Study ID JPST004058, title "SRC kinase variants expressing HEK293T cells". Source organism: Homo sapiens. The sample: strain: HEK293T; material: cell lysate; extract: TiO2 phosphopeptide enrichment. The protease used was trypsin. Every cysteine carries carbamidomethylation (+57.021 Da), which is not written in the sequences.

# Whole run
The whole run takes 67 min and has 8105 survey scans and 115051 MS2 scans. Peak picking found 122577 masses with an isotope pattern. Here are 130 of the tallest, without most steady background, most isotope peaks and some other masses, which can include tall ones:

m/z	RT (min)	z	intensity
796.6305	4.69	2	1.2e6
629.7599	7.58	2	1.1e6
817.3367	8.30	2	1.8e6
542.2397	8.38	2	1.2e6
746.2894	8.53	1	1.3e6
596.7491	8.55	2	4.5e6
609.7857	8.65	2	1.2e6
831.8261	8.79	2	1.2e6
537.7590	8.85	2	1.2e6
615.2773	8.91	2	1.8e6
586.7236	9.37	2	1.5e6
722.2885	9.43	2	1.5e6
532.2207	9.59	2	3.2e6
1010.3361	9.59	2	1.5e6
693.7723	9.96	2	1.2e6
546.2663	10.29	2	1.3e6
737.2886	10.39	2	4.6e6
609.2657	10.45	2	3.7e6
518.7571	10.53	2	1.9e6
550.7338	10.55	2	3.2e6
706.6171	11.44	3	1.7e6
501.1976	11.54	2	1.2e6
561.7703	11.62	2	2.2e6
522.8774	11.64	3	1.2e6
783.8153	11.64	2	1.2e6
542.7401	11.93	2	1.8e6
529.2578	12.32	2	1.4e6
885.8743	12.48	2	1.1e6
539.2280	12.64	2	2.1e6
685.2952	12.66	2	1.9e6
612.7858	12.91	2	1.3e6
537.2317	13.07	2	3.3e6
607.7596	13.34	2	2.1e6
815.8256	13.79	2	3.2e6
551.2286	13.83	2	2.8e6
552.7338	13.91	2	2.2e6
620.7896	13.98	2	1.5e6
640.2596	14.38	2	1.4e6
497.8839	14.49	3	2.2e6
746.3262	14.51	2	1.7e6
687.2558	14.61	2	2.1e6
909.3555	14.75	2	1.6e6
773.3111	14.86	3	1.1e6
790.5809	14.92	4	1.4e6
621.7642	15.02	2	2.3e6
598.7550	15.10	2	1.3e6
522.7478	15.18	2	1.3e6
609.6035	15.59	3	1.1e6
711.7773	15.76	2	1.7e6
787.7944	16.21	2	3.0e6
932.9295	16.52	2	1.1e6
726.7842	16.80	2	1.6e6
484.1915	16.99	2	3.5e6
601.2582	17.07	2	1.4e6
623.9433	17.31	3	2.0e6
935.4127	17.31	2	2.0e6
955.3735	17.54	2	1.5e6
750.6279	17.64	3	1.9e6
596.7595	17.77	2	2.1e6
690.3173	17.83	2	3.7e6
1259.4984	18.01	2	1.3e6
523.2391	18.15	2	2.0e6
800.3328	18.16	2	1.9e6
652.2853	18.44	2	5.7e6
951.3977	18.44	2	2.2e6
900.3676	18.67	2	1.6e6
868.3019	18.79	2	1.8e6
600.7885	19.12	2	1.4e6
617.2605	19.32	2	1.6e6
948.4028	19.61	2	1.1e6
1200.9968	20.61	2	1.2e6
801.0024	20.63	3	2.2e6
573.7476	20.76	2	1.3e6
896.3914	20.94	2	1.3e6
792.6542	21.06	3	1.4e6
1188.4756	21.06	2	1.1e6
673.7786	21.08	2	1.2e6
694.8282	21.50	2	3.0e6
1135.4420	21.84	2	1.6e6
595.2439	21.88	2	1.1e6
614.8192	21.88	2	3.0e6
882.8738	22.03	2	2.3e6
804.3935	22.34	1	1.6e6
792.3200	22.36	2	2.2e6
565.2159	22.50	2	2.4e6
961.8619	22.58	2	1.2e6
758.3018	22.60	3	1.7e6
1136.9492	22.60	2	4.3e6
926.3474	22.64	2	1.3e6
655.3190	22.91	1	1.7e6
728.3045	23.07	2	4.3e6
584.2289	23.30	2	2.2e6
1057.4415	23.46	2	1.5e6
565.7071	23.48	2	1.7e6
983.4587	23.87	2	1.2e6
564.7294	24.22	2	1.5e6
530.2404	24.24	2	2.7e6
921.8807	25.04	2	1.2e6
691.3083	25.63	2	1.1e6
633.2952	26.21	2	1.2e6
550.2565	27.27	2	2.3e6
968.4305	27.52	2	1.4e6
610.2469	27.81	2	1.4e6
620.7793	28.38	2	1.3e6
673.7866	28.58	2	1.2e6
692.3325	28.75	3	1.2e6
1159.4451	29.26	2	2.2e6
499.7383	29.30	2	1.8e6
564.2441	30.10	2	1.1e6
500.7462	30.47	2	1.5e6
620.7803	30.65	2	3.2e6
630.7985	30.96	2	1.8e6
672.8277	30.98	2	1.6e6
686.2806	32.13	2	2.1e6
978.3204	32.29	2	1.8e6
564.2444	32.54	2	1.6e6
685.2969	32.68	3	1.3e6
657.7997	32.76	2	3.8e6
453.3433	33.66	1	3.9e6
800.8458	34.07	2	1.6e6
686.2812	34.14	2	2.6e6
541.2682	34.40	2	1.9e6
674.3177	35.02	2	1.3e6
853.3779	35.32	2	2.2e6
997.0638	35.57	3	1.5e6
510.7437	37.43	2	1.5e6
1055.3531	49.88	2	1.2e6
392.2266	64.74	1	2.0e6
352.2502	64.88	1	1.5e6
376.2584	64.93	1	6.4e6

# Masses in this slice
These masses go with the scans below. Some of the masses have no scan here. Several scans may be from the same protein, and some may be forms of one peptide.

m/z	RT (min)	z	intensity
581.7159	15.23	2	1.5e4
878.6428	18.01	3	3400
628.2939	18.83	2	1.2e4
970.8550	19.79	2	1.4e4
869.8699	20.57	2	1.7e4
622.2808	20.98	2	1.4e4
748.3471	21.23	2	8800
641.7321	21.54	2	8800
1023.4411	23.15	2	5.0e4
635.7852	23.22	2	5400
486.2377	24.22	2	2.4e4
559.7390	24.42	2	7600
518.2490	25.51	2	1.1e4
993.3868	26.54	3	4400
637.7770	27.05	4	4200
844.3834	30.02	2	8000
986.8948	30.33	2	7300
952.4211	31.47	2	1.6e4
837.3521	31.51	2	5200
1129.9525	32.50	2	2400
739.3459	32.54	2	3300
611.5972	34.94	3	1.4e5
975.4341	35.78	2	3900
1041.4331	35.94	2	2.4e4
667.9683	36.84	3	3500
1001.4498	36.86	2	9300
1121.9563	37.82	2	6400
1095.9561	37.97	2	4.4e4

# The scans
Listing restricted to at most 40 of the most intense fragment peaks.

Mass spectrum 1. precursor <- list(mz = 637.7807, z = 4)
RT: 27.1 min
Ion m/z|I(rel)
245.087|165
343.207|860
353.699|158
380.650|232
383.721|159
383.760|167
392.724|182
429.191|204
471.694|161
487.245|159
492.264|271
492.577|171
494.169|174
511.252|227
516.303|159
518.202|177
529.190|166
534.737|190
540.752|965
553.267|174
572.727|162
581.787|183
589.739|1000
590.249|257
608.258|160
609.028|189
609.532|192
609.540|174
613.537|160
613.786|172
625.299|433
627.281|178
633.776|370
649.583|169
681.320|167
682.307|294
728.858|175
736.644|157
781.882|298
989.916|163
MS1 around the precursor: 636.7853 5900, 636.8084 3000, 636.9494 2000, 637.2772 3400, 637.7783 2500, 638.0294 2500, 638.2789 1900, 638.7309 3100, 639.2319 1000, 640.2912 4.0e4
Peak annotations:
y3: 343.207
y11++: 625.299
y14++: 781.882
b7-H3PO4++: 380.650
b4: 429.191
y10++: 581.787
b9++: 529.190
Best hit: FGHSS[Phospho]FDQAEISHSESEHLPAR (confidence 65%); or FGHS[Phospho]SFDQAEISHSESEHLPAR (confidence 25%)
The fragments leave the site open.
Protein: Large subunit GTPase 1 homolog (LSG1, Q9H089)

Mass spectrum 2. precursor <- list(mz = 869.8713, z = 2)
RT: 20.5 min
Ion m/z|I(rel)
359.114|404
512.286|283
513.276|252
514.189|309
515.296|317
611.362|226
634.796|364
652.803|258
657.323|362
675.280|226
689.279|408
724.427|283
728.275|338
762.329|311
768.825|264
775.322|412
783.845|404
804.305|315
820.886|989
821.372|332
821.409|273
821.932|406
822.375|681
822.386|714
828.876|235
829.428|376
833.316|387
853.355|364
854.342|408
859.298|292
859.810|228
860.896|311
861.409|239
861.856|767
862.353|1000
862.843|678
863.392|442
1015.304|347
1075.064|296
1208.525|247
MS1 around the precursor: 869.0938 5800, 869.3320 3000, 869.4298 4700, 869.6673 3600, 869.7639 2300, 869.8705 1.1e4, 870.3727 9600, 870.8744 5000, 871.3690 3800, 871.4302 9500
Peak annotations:
precursor-H3PO4++: 820.886
b9: 1015.304
b5-H2O: 514.189
y4: 512.286
y6: 724.427
y5: 611.362
Best hit: SENNSSNS[Phospho]DIVHVEK (confidence 20%); or S[Phospho]ENNSSNSDIVHVEK (confidence 15%); or SENNS[Phospho]SNSDIVHVEK (confidence 15%); or SENNSS[Phospho]NSDIVHVEK (confidence 10%)
The fragments leave the site open.
Protein: Bcl-2-like protein 13 (BCL2L13, Q9BXK5), if the peptide is right

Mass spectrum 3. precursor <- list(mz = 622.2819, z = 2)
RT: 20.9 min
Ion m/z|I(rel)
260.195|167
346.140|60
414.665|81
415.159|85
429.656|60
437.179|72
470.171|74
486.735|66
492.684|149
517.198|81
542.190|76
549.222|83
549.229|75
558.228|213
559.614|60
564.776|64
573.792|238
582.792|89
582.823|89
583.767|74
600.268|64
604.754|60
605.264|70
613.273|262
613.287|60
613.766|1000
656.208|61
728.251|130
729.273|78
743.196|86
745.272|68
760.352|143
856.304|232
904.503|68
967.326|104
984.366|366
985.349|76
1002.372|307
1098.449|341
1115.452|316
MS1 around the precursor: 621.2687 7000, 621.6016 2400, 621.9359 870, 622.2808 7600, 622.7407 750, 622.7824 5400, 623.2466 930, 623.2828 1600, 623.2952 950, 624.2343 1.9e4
Peak annotations:
precursor-NH3++: 613.766
b6: 984.366
y7-NH3: 1098.449
y7: 1115.452
y6: 1002.372
precursor-H2O++: 613.273
b5: 856.304
y7++: 558.228
y2: 260.195
b6++: 492.684
b4: 728.251
b6-NH3: 967.326
y6-NH3: 985.349
b7++: 549.229
Best hit: KLY[Phospho]Y[Phospho]QQLK (confidence 99%)
Protein: Ubiquitin carboxyl-terminal hydrolase 7 (USP7, Q93009)

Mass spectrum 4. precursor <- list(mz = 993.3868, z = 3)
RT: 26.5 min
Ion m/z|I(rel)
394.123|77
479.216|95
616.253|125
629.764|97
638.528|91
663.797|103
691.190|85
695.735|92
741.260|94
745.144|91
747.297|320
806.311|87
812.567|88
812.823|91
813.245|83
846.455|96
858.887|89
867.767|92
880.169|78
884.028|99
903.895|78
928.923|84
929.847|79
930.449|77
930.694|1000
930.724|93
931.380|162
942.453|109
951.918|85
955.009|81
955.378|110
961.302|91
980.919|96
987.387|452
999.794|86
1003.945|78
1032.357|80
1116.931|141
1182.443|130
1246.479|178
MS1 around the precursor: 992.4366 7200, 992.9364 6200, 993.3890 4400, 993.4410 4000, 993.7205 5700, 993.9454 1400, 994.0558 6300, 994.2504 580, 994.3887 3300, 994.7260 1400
Peak annotations:
y26+++: 930.694
precursor-H2O+++: 987.387
b8: 747.297
b7: 616.253
Best hit: TSPSDGAMANYESTEVMGDGESAHDS[Phospho]PR (confidence 30%); or TSPSDGAMANY[Phospho]ESTEVMGDGESAHDSPR (confidence 15%); or TSPSDGAMANYESTEVMGDGES[Phospho]AHDSPR (confidence 10%)
The fragments leave the site open.
Protein: Isoform 2 of GTPase-activating protein and VPS9 domain-containing protein 1 (GAPVD1, Q14C86-2) (or a close relative), if the peptide is right

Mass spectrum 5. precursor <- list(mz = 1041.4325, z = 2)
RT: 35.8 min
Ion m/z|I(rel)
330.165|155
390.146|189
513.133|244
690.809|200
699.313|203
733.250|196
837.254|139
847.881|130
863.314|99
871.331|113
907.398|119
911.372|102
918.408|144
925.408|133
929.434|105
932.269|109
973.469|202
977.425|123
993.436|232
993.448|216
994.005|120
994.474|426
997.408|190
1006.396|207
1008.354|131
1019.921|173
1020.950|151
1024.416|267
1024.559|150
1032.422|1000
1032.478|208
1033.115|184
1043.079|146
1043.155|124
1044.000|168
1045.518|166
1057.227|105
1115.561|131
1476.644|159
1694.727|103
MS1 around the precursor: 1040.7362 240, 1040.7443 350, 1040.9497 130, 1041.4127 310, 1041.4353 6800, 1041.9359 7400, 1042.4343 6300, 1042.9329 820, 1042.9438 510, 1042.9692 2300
Peak annotations:
precursor-H2O++: 1032.422
y2: 390.146
b11: 1476.644
b7: 925.408
b7-H2O: 907.398
Best hit: EVIKPY[Phospho]DWTYTTDY[Phospho]K (confidence 45%)
Protein: TIP41-like protein (TIPRL, O75663), if the peptide is right

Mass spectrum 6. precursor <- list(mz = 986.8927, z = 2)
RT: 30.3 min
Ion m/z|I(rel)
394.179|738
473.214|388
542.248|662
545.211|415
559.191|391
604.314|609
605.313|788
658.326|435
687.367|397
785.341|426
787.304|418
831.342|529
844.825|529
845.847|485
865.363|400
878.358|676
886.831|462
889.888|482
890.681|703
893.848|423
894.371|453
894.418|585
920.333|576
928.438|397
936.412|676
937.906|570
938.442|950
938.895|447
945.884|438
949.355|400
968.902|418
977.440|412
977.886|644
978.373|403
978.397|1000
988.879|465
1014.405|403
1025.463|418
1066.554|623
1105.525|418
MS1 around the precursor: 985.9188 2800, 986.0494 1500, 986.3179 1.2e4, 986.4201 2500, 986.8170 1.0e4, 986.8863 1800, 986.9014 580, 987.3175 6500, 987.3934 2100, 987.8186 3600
Peak annotations:
y3: 394.179
precursor-H2O++: 977.886
y5: 604.314
precursor-H3PO4++: 937.906
y13++: 886.831
y14-H3PO4++: 894.371
y6: 785.341
precursor-NH3++: 978.373
b8++: 473.214
Best hit: SLNYCGHIY[Phospho]T[Phospho]PISCK (confidence 35%); or SLNY[Phospho]CGHIYT[Phospho]PISCK (confidence 20%); or S[Phospho]LNY[Phospho]CGHIYTPISCK (confidence 20%); or S[Phospho]LNYCGHIY[Phospho]TPISCK (confidence 10%)
The fragments leave the site open.
Protein: Ubiquitin carboxyl-terminal hydrolase 7 (USP7, Q93009), if the peptide is right

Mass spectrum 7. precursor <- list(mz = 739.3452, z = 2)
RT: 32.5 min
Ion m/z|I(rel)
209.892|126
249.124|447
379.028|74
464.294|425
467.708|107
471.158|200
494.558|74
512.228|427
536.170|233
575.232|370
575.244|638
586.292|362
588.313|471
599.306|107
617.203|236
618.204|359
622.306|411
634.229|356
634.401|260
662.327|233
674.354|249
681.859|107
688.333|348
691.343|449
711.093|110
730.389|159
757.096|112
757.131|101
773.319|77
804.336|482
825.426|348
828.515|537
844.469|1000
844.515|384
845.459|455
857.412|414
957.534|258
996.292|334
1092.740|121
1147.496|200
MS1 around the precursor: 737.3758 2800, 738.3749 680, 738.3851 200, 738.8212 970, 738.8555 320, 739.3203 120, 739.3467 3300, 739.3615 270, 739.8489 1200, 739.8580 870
Peak annotations:
y8: 844.469
b6: 804.336
b4: 634.229
y9: 957.534
y6: 674.354
b4-NH3: 617.203
Best hit: YNY[Phospho]IGLSQGNLR (confidence 90%)
Protein: Ran-binding protein 10 (RANBP10, Q6VN20)

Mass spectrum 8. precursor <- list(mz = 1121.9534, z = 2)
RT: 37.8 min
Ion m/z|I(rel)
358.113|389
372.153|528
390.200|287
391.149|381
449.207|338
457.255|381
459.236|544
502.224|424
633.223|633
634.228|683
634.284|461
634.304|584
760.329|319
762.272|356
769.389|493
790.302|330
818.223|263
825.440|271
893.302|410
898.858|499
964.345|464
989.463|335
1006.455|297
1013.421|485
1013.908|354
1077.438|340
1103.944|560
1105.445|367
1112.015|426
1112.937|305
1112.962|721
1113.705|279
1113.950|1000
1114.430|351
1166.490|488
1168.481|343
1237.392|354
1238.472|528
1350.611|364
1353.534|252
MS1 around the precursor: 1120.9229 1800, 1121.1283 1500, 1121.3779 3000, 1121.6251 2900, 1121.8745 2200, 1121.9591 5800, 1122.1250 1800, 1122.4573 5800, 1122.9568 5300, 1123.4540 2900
Peak annotations:
precursor-H2O++: 1112.962
y5: 633.223
b11: 1166.490
y8: 964.345
b6: 634.284
b5-H2O: 502.224
y7: 893.302
b13: 1350.611
y6: 762.272
y9: 1077.438
b4: 449.207
b10: 1006.455
y4: 390.200
Best hit: AFTEANDGSLCLAMEY[Phospho]GGEK (confidence 90%)
Protein: Lymphokine-activated killer T-cell-originated protein kinase (PBK, Q96KB5)

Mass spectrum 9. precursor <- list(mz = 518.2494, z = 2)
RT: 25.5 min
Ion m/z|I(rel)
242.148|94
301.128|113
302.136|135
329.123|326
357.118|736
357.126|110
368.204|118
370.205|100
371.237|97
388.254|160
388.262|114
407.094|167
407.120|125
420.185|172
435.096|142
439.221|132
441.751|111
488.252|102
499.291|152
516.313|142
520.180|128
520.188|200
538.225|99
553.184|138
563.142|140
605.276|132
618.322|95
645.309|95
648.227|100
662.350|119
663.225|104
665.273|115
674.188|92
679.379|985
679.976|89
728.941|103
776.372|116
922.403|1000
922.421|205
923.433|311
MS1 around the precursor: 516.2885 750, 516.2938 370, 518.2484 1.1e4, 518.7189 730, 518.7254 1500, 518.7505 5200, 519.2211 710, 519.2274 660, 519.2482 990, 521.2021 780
Peak annotations:
y6: 922.403
y5: 679.379
b2: 357.118
a2: 329.123
b3: 520.188
int(YQQ): 420.185
y3: 388.254
y4-NH3: 499.291
y4: 516.313
y5-NH3: 662.350
int(QQL): 370.205
int(QL): 242.148
Best hit: LY[Phospho]YQQLK (confidence 99%)
Protein: Ubiquitin carboxyl-terminal hydrolase 7 (USP7, Q93009)

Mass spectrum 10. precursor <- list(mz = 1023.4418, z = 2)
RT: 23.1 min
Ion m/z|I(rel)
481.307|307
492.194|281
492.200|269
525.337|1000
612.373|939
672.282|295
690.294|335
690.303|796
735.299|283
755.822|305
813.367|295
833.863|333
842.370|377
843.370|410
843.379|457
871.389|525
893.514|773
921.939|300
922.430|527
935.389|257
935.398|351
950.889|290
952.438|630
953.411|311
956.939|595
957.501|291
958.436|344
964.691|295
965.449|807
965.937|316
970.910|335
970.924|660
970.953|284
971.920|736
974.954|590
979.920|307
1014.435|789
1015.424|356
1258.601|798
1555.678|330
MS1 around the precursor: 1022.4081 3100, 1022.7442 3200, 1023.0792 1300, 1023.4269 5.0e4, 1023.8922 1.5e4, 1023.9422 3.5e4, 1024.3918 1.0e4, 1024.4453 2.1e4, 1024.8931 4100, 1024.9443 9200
Peak annotations:
b5: 525.337
b6: 612.373
b12-H3PO4: 1258.601
precursor-H2O++: 1014.435
b9-H3PO4: 893.514
b18++: 970.924
b15++: 842.370
b17++: 935.398
y7: 690.294
b15-NH3++: 833.863
b18-H3PO4++: 921.939
y7-H2O: 672.282
y5: 492.194
Best hit: KPVTVSPTT[Phospho]PTS[Phospho]PTEGEAS (confidence 60%); or KPVTVSPTT[Phospho]PT[Phospho]SPTEGEAS (confidence 10%); or KPVTVSPT[Phospho]TPTS[Phospho]PTEGEAS (confidence 10%)
The fragments leave the site open.
Protein: Cytoplasmic dynein 1 light intermediate chain 1 (DYNC1LI1, Q9Y6G9), if the peptide is right

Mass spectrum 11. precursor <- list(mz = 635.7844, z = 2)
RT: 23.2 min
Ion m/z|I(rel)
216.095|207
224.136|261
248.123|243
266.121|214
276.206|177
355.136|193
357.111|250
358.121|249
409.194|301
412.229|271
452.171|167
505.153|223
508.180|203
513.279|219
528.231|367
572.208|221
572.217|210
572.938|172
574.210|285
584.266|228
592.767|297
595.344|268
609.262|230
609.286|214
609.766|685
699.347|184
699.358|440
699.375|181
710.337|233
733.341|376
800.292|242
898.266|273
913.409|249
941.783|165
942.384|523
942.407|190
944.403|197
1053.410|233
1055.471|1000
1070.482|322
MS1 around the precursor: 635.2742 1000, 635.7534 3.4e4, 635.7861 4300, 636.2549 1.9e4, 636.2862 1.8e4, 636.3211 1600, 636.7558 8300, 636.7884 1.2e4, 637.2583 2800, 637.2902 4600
Peak annotations:
y7: 1055.471
y6: 942.384
y5: 699.358
y7++: 528.231
y3: 412.229
b4: 572.208
y4: 513.279
b2: 216.095
Best hit: SQLY[Phospho]WTHQK (confidence 99%)
Protein: Separin (ESPL1, Q14674)

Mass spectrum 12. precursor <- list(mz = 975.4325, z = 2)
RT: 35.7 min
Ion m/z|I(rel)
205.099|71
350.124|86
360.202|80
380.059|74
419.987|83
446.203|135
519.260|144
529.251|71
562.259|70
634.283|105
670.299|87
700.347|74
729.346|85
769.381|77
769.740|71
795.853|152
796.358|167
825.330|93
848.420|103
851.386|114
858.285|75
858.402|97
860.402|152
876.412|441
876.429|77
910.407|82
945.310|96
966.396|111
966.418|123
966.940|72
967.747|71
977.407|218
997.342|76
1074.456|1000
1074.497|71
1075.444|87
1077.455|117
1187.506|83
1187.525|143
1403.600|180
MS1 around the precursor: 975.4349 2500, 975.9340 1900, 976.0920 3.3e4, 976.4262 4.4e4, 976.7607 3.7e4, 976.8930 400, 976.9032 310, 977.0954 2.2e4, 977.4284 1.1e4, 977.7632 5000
Peak annotations:
y8: 1074.456
b9: 876.412
y7: 977.407
y11: 1403.600
y9: 1187.525
b5: 446.203
precursor-H2O++: 966.418
b7: 634.283
b9-H2O: 858.402
b6-H2O: 529.251
a2: 205.099
Best hit: MTGGVTSELPETEY[Phospho]SLR (confidence 90%)
Protein: MORC family CW-type zinc finger protein 4 (MORC4, Q8TE76)

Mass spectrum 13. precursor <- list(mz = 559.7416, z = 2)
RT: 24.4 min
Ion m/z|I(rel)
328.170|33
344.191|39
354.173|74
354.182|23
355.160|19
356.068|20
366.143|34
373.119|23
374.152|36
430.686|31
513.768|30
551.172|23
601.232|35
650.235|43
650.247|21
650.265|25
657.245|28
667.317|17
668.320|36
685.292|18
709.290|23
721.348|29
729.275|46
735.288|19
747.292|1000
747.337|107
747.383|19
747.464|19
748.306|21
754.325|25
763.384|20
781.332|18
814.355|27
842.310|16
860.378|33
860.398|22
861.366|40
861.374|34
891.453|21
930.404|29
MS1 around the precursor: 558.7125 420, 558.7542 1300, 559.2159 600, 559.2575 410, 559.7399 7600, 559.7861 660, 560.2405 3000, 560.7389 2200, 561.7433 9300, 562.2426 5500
Peak annotations:
y5: 747.292
b4-H2O: 354.173
y5-H2O: 729.275
y4: 650.235
y5++: 374.152
y6 M+1: 861.374
y6: 860.378
y6++: 430.686
b4-NH3: 355.160
Best hit: NGSIPTY[Phospho]MR (confidence 90%)
Protein: CLIP-associating protein 2 (CLASP2, O75122)

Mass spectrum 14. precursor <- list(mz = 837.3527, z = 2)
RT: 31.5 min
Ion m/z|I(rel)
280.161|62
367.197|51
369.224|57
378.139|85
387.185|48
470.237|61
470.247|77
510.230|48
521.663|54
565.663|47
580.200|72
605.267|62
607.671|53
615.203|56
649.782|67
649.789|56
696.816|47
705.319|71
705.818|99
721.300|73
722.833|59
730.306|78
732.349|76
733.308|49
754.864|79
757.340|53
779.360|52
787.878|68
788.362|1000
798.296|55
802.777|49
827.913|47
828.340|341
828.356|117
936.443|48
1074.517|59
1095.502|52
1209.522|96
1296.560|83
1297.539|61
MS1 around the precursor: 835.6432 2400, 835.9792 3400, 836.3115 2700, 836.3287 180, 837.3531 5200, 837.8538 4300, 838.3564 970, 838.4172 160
Peak annotations:
precursor-H3PO4++: 788.362
precursor-H2O++: 828.340
y13++ M+1: 705.818
y11: 1209.522
b3: 378.139
y12: 1296.560
y4: 470.247
y6: 732.349
b5: 580.200
y13++: 705.319
y11++: 605.267
b3-H3PO4: 280.161
b4-H3PO4: 367.197
y9-H2O++: 510.230
y8: 936.443
y13-NH3++: 696.816
Best hit: S[Phospho]PISN[Deamidated]GTFGFDGHTR (confidence 60%)
Protein: Sodium-dependent phosphate transporter 2 (SLC20A2, Q08357), if the peptide is right

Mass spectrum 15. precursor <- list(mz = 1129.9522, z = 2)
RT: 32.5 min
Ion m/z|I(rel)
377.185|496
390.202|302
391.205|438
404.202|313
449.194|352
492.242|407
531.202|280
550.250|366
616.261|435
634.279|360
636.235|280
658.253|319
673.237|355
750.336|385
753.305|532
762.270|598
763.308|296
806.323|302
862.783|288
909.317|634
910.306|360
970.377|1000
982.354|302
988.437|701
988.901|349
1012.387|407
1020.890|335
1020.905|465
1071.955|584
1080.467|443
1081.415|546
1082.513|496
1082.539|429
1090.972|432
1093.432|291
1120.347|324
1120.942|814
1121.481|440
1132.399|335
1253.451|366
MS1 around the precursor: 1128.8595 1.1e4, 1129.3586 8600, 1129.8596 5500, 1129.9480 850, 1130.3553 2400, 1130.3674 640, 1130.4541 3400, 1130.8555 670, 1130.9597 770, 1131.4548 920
Compared with scan 8, this peptide measures about 16.00 Da heavier. Recurring here: scan 8's b6, y4 and y6. Moved by the same mass: scan 8's y7 to 909.317, y9 to 1093.432.
Peak annotations:
y17++: 970.377
precursor-H2O++: 1120.942
b10-H2O: 988.437
y7: 909.317
y6: 762.270
y18++: 1020.905
b6-H2O: 616.261
y18-NH3++: 1012.387
y10: 1253.451
b6: 634.279
b4: 449.194
y18-CH4SO++: 988.901
y4: 390.202
b8: 806.323
y9: 1093.432
Best hit: AFTEANDGSLCLAM[Oxidation]EY[Phospho]GGEK (confidence 99%)
Protein: Lymphokine-activated killer T-cell-originated protein kinase (PBK, Q96KB5)

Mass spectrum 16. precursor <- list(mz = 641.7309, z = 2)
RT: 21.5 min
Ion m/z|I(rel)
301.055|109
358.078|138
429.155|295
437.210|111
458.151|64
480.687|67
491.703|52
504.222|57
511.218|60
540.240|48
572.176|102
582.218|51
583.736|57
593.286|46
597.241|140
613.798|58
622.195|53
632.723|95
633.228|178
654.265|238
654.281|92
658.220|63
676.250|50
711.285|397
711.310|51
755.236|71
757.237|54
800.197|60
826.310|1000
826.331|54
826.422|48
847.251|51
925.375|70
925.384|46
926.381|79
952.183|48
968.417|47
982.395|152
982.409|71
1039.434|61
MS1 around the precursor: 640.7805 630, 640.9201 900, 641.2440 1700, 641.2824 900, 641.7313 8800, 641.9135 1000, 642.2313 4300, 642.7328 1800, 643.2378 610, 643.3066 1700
Peak annotations:
y7: 826.310
y6: 711.285
y5: 654.265
precursor-NH3++: 633.228
y4: 597.241
b3: 358.078
y3: 437.210
b2: 301.055
b5: 572.176
precursor-H2O++: 632.723
y9: 982.409
y10: 1039.434
y10-H2O++: 511.218
y9++: 491.703
y8: 925.384
Best hit: Y[Phospho]GGVDGGCFDR (confidence 99%)
Protein: DDB1- and CUL4-associated factor 1 (DCAF1, Q9Y4B6)

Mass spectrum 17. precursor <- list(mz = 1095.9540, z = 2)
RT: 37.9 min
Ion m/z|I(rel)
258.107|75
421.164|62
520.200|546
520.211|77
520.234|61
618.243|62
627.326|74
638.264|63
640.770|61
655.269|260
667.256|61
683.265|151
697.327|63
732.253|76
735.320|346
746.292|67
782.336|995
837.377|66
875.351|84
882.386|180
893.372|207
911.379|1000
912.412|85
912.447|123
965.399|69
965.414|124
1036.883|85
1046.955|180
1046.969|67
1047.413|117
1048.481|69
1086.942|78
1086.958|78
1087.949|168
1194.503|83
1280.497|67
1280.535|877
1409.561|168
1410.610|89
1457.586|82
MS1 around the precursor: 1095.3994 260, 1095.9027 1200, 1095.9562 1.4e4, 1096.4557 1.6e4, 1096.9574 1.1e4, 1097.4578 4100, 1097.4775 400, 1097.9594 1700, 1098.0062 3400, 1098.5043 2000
Peak annotations:
b7: 911.379
b6: 782.336
y11: 1280.535
b4: 520.200
y6: 735.320
a5: 655.269
b7-H2O: 893.372
y7: 882.386
y12: 1409.561
b5: 683.265
b10: 1194.503
precursor-H2O++: 1086.942
int(QE): 258.107
precursor-H3PO4++: 1046.969
y5: 638.264
y11++: 640.770
Best hit: DFQEYVEPGEDFPAS[Phospho]PQR (confidence 90%)
Protein: Cytoplasmic dynein 1 light intermediate chain 1 (DYNC1LI1, Q9Y6G9)

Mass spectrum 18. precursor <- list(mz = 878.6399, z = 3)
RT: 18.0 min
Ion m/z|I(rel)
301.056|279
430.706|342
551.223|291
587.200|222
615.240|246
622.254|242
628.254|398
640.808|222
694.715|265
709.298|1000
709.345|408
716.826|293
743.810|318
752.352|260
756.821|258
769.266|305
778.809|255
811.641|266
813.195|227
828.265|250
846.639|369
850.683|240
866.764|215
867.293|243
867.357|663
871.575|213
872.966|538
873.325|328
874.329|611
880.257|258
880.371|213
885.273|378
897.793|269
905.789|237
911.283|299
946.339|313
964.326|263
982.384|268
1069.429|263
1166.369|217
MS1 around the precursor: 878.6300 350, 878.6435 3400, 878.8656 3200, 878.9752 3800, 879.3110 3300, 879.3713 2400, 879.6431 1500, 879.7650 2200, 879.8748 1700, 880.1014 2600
Peak annotations:
y6: 709.298
y8: 867.357
precursor-NH3+++: 872.966
b16-NH3++: 911.283
y4: 551.223
y9: 982.384
y10: 1069.429
y5: 622.254
Best hit: YESY[Phospho]GMHSDDDANSDASSACSER (confidence 50%); or YES[Phospho]YGMHSDDDANSDASSACSER (confidence 25%); or YESYGMHS[Phospho]DDDANSDASSACSER (confidence 10%)
The fragments leave the site open.
Protein: CLIP-associating protein 2 (CLASP2, O75122)

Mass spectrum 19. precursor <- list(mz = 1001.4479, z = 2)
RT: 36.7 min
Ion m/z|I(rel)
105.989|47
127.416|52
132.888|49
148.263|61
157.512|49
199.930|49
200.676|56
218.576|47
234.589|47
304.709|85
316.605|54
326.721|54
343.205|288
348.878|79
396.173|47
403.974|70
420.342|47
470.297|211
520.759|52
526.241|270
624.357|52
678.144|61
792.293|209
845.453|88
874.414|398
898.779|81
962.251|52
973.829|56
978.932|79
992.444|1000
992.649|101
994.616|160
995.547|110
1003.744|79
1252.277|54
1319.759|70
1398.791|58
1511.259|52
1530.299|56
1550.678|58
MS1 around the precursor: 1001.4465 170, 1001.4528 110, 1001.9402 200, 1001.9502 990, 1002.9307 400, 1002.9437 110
Peak annotations:
precursor-H2O++: 992.444
y4: 526.241
b4: 470.297
b7: 845.453
Best hit: EVIKPYDWTY[Phospho]TTDYK (confidence 25%); or EVIKPY[Phospho]DWTYTTDYK (confidence 15%); or EVIKPYDWTYTTDY[Phospho]K (confidence 10%); or EVIKPYDWT[Phospho]YTTDYK (confidence 5%)
The fragments leave the site open.
Protein: TIP41-like protein (TIPRL, O75663), if the peptide is right

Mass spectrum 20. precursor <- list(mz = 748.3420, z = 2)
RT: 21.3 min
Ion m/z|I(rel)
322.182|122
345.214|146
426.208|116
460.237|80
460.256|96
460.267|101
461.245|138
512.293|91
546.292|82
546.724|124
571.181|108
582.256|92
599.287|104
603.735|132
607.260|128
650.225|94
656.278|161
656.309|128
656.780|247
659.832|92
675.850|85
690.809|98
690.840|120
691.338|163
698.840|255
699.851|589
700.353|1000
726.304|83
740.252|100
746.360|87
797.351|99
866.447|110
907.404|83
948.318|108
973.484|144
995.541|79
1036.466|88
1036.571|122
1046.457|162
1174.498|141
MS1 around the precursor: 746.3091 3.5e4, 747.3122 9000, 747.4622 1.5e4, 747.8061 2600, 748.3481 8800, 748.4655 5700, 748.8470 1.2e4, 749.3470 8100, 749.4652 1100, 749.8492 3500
Peak annotations:
y10++ M+1: 656.780
y8: 1046.457
y10++: 656.278
y9: 1174.498
b3: 322.182
b8: 1036.466
b7: 907.404
y4: 460.237
Best hit: ALHQY[Phospho]TLEPSEK (confidence 70%)
Protein: Coatomer subunit gamma-2 (COPG2, Q9UBF2), if the peptide is right

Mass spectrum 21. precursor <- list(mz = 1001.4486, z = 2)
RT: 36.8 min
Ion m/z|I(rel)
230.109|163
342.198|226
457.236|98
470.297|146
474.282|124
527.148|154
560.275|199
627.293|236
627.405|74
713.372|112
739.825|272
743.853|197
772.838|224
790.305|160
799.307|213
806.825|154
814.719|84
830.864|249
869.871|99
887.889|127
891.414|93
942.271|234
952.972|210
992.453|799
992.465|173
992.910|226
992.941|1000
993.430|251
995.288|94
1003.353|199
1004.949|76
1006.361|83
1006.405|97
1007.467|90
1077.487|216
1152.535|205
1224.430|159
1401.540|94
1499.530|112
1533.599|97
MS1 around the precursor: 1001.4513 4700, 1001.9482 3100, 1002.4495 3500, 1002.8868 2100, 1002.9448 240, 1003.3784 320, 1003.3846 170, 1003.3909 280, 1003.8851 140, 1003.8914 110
Peak annotations:
precursor-NH3++: 992.941
precursor-H2O++: 992.453
y12++: 830.864
y5: 627.293
b3: 342.198
y8: 1077.487
b4: 470.297
y7: 891.414
Best hit: EVIKPY[Phospho]DWTYTTDYK (confidence 90%)
Protein: TIP41-like protein (TIPRL, O75663)

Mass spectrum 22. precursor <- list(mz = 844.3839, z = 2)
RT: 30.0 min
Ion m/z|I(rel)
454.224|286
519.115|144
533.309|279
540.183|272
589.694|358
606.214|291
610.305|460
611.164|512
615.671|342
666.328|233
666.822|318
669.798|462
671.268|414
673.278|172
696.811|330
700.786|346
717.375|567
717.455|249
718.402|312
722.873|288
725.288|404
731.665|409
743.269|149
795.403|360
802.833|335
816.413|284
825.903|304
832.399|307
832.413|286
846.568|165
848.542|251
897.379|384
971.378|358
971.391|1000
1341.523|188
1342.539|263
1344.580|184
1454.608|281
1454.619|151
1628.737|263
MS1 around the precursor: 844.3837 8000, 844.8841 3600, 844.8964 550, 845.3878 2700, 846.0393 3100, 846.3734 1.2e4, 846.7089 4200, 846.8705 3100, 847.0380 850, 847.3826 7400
Peak annotations:
b7: 971.391
y7: 717.375
b11++: 671.268
precursor-H3PO4++: 795.403
y8: 832.399
y13++: 722.873
y12++: 666.328
b11: 1341.523
b12: 1454.619
Best hit: Y[Phospho]LLDRDDPSDALSK (confidence 90%)
Protein: Nuclear receptor coactivator 3 (NCOA3, Q9Y6Q9)

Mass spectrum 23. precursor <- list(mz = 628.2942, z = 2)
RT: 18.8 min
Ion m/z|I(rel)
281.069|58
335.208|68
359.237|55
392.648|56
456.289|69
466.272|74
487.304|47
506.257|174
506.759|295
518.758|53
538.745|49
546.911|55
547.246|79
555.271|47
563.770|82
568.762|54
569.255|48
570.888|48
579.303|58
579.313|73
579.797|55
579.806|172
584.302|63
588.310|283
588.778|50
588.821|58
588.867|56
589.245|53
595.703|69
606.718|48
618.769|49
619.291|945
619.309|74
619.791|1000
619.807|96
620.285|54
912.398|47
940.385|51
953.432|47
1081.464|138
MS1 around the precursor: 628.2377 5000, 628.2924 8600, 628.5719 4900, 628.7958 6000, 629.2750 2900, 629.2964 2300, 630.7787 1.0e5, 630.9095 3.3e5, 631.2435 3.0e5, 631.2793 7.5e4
Peak annotations:
precursor-H2O++ M+1: 619.791
precursor-H2O++: 619.291
y8++: 506.257
b9: 1081.464
y9++: 563.770
y4: 456.289
y6++: 335.208
precursor-H3PO4++: 579.303
y3: 359.237
Best hit: EDVY[Phospho]RGPAIR (confidence 99%)
Protein: Coatomer subunit gamma-2 (COPG2, Q9UBF2)

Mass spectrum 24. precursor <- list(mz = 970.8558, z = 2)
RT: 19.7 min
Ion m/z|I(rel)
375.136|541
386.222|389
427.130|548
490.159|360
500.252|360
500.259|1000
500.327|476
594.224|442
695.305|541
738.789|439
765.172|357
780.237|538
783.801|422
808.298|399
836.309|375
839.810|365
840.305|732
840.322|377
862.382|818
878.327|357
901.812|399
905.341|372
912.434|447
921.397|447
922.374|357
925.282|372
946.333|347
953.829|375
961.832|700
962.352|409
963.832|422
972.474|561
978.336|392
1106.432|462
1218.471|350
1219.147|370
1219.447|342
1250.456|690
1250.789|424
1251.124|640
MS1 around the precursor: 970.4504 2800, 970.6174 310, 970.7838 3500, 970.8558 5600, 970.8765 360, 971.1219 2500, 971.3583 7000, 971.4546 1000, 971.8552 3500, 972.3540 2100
Peak annotations:
y5: 500.259
y9: 862.382
y15++ M+1: 840.305
precursor-H2O++: 961.832
y13++: 738.789
precursor-NH3++: 962.352
y3: 386.222
y16++: 905.341
y15++: 839.810
y11: 1219.447
Best hit: MMDSQENY[Phospho]GSSMGGPNR (confidence 80%); or MMDS[Phospho]QENYGSSMGGPNR (confidence 5%)
The fragments leave the site open.
Protein: Nuclear receptor coactivator 3 (NCOA3, Q9Y6Q9)

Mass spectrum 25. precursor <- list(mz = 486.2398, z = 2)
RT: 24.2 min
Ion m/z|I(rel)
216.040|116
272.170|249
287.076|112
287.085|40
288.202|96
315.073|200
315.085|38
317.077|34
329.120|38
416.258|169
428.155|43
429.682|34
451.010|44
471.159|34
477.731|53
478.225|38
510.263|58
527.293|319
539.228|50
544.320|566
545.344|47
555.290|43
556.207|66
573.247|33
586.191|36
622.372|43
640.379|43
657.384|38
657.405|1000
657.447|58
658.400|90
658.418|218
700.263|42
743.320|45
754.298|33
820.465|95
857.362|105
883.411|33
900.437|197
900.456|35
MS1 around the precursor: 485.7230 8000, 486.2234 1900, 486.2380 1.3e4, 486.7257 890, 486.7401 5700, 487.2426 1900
Peak annotations:
y5: 657.405
y4: 544.320
y4-NH3: 527.293
b2: 315.073
y6: 900.437
y3: 416.258
imm(Y(ph)): 216.040
a2: 287.076
y2: 288.202
b4: 556.207
precursor-NH3++: 477.731
b3: 428.155
y5-NH3: 640.379
y6-NH3: 883.411
Best hit: AY[Phospho]LQQLR (confidence 99%)
Protein: Actin-related protein 2/3 complex subunit 3 (ARPC3, O15145)

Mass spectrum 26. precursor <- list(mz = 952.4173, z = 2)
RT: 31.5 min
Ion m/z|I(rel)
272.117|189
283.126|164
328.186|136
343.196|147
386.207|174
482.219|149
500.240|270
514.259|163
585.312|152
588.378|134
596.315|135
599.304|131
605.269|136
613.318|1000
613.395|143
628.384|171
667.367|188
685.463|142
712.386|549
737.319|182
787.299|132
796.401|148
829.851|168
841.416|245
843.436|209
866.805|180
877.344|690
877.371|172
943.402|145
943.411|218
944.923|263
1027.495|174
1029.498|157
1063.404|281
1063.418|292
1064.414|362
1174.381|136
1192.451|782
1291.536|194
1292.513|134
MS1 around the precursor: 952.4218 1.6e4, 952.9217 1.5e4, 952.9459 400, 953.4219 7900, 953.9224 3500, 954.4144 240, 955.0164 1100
Peak annotations:
b6: 613.318
y10: 1192.451
y7: 877.344
b7: 712.386
y9 M+1: 1064.414
y9: 1063.404
b5: 500.240
precursor-H2O++: 943.411
b10: 1027.495
y15-NH3++: 829.851
b5-H2O: 482.219
Best hit: VEAAEIVEGEDSAY[Phospho]SVR (confidence 85%)
Protein: Filamin-C (FLNC, Q14315)

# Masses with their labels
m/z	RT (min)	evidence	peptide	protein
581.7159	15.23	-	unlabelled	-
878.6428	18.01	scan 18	YESY[Phospho]GMHSDDDANSDASSACSER (site uncertain)	CLASP2
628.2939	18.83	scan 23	EDVY[Phospho]RGPAIR	COPG2
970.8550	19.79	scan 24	MMDSQENY[Phospho]GSSMGGPNR (site uncertain)	NCOA3
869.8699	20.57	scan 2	SENNSSNS[Phospho]DIVHVEK (only a guess)	BCL2L13, if the peptide is right
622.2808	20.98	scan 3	KLY[Phospho]Y[Phospho]QQLK	USP7
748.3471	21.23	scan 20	ALHQY[Phospho]TLEPSEK (uncertain)	COPG2, if the peptide is right
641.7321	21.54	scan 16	Y[Phospho]GGVDGGCFDR	DCAF1
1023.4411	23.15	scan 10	KPVTVSPTT[Phospho]PTS[Phospho]PTEGEAS (uncertain)	DYNC1LI1, if the peptide is right
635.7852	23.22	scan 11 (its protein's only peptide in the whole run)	SQLY[Phospho]WTHQK	ESPL1 (rests on one peptide)
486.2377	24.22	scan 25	AY[Phospho]LQQLR	ARPC3
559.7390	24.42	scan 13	NGSIPTY[Phospho]MR	CLASP2
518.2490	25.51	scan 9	LY[Phospho]YQQLK	USP7
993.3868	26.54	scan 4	TSPSDGAMANYESTEVMGDGESAHDS[Phospho]PR (only a guess)	GAPVD1 (or a close relative), if the peptide is right
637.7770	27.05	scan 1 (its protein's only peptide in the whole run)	FGHSS[Phospho]FDQAEISHSESEHLPAR (site uncertain)	LSG1 (rests on one peptide)
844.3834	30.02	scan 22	Y[Phospho]LLDRDDPSDALSK	NCOA3
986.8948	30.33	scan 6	SLNYCGHIY[Phospho]T[Phospho]PISCK (only a guess)	USP7, if the peptide is right
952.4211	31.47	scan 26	VEAAEIVEGEDSAY[Phospho]SVR	FLNC
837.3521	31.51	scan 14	S[Phospho]PISN[Deamidated]GTFGFDGHTR (uncertain)	SLC20A2, if the peptide is right
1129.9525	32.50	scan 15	AFTEANDGSLCLAM[Oxidation]EY[Phospho]GGEK	PBK
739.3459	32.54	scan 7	YNY[Phospho]IGLSQGNLR	RANBP10
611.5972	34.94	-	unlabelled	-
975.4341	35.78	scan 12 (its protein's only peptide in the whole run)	MTGGVTSELPETEY[Phospho]SLR	MORC4 (rests on one peptide)
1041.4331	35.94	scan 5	EVIKPY[Phospho]DWTYTTDY[Phospho]K (only a guess)	TIPRL, if the peptide is right
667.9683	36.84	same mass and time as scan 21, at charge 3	EVIKPY[Phospho]DWTYTTDYK	TIPRL
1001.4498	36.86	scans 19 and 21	EVIKPY[Phospho]DWTYTTDYK	TIPRL
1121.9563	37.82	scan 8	AFTEANDGSLCLAMEY[Phospho]GGEK	PBK
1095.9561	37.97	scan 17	DFQEYVEPGEDFPAS[Phospho]PQR	DYNC1LI1

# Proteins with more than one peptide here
- Scans 3 and 9: 2 peptides of Ubiquitin carboxyl-terminal hydrolase 7 (USP7, Q93009). These scans cover residues 875-882 of its 1102 residues. Scan 6 may belong here too.
- Scans 13 and 18: 2 peptides of CLIP-associating protein 2 (CLASP2, O75122). These scans cover residues 614-636 and 642-650 of its 1294 residues.
- Scans 22 and 24: 2 peptides of Nuclear receptor coactivator 3 (NCOA3, Q9Y6Q9). These scans cover residues 740-753 and 891-907 of its 1424 residues.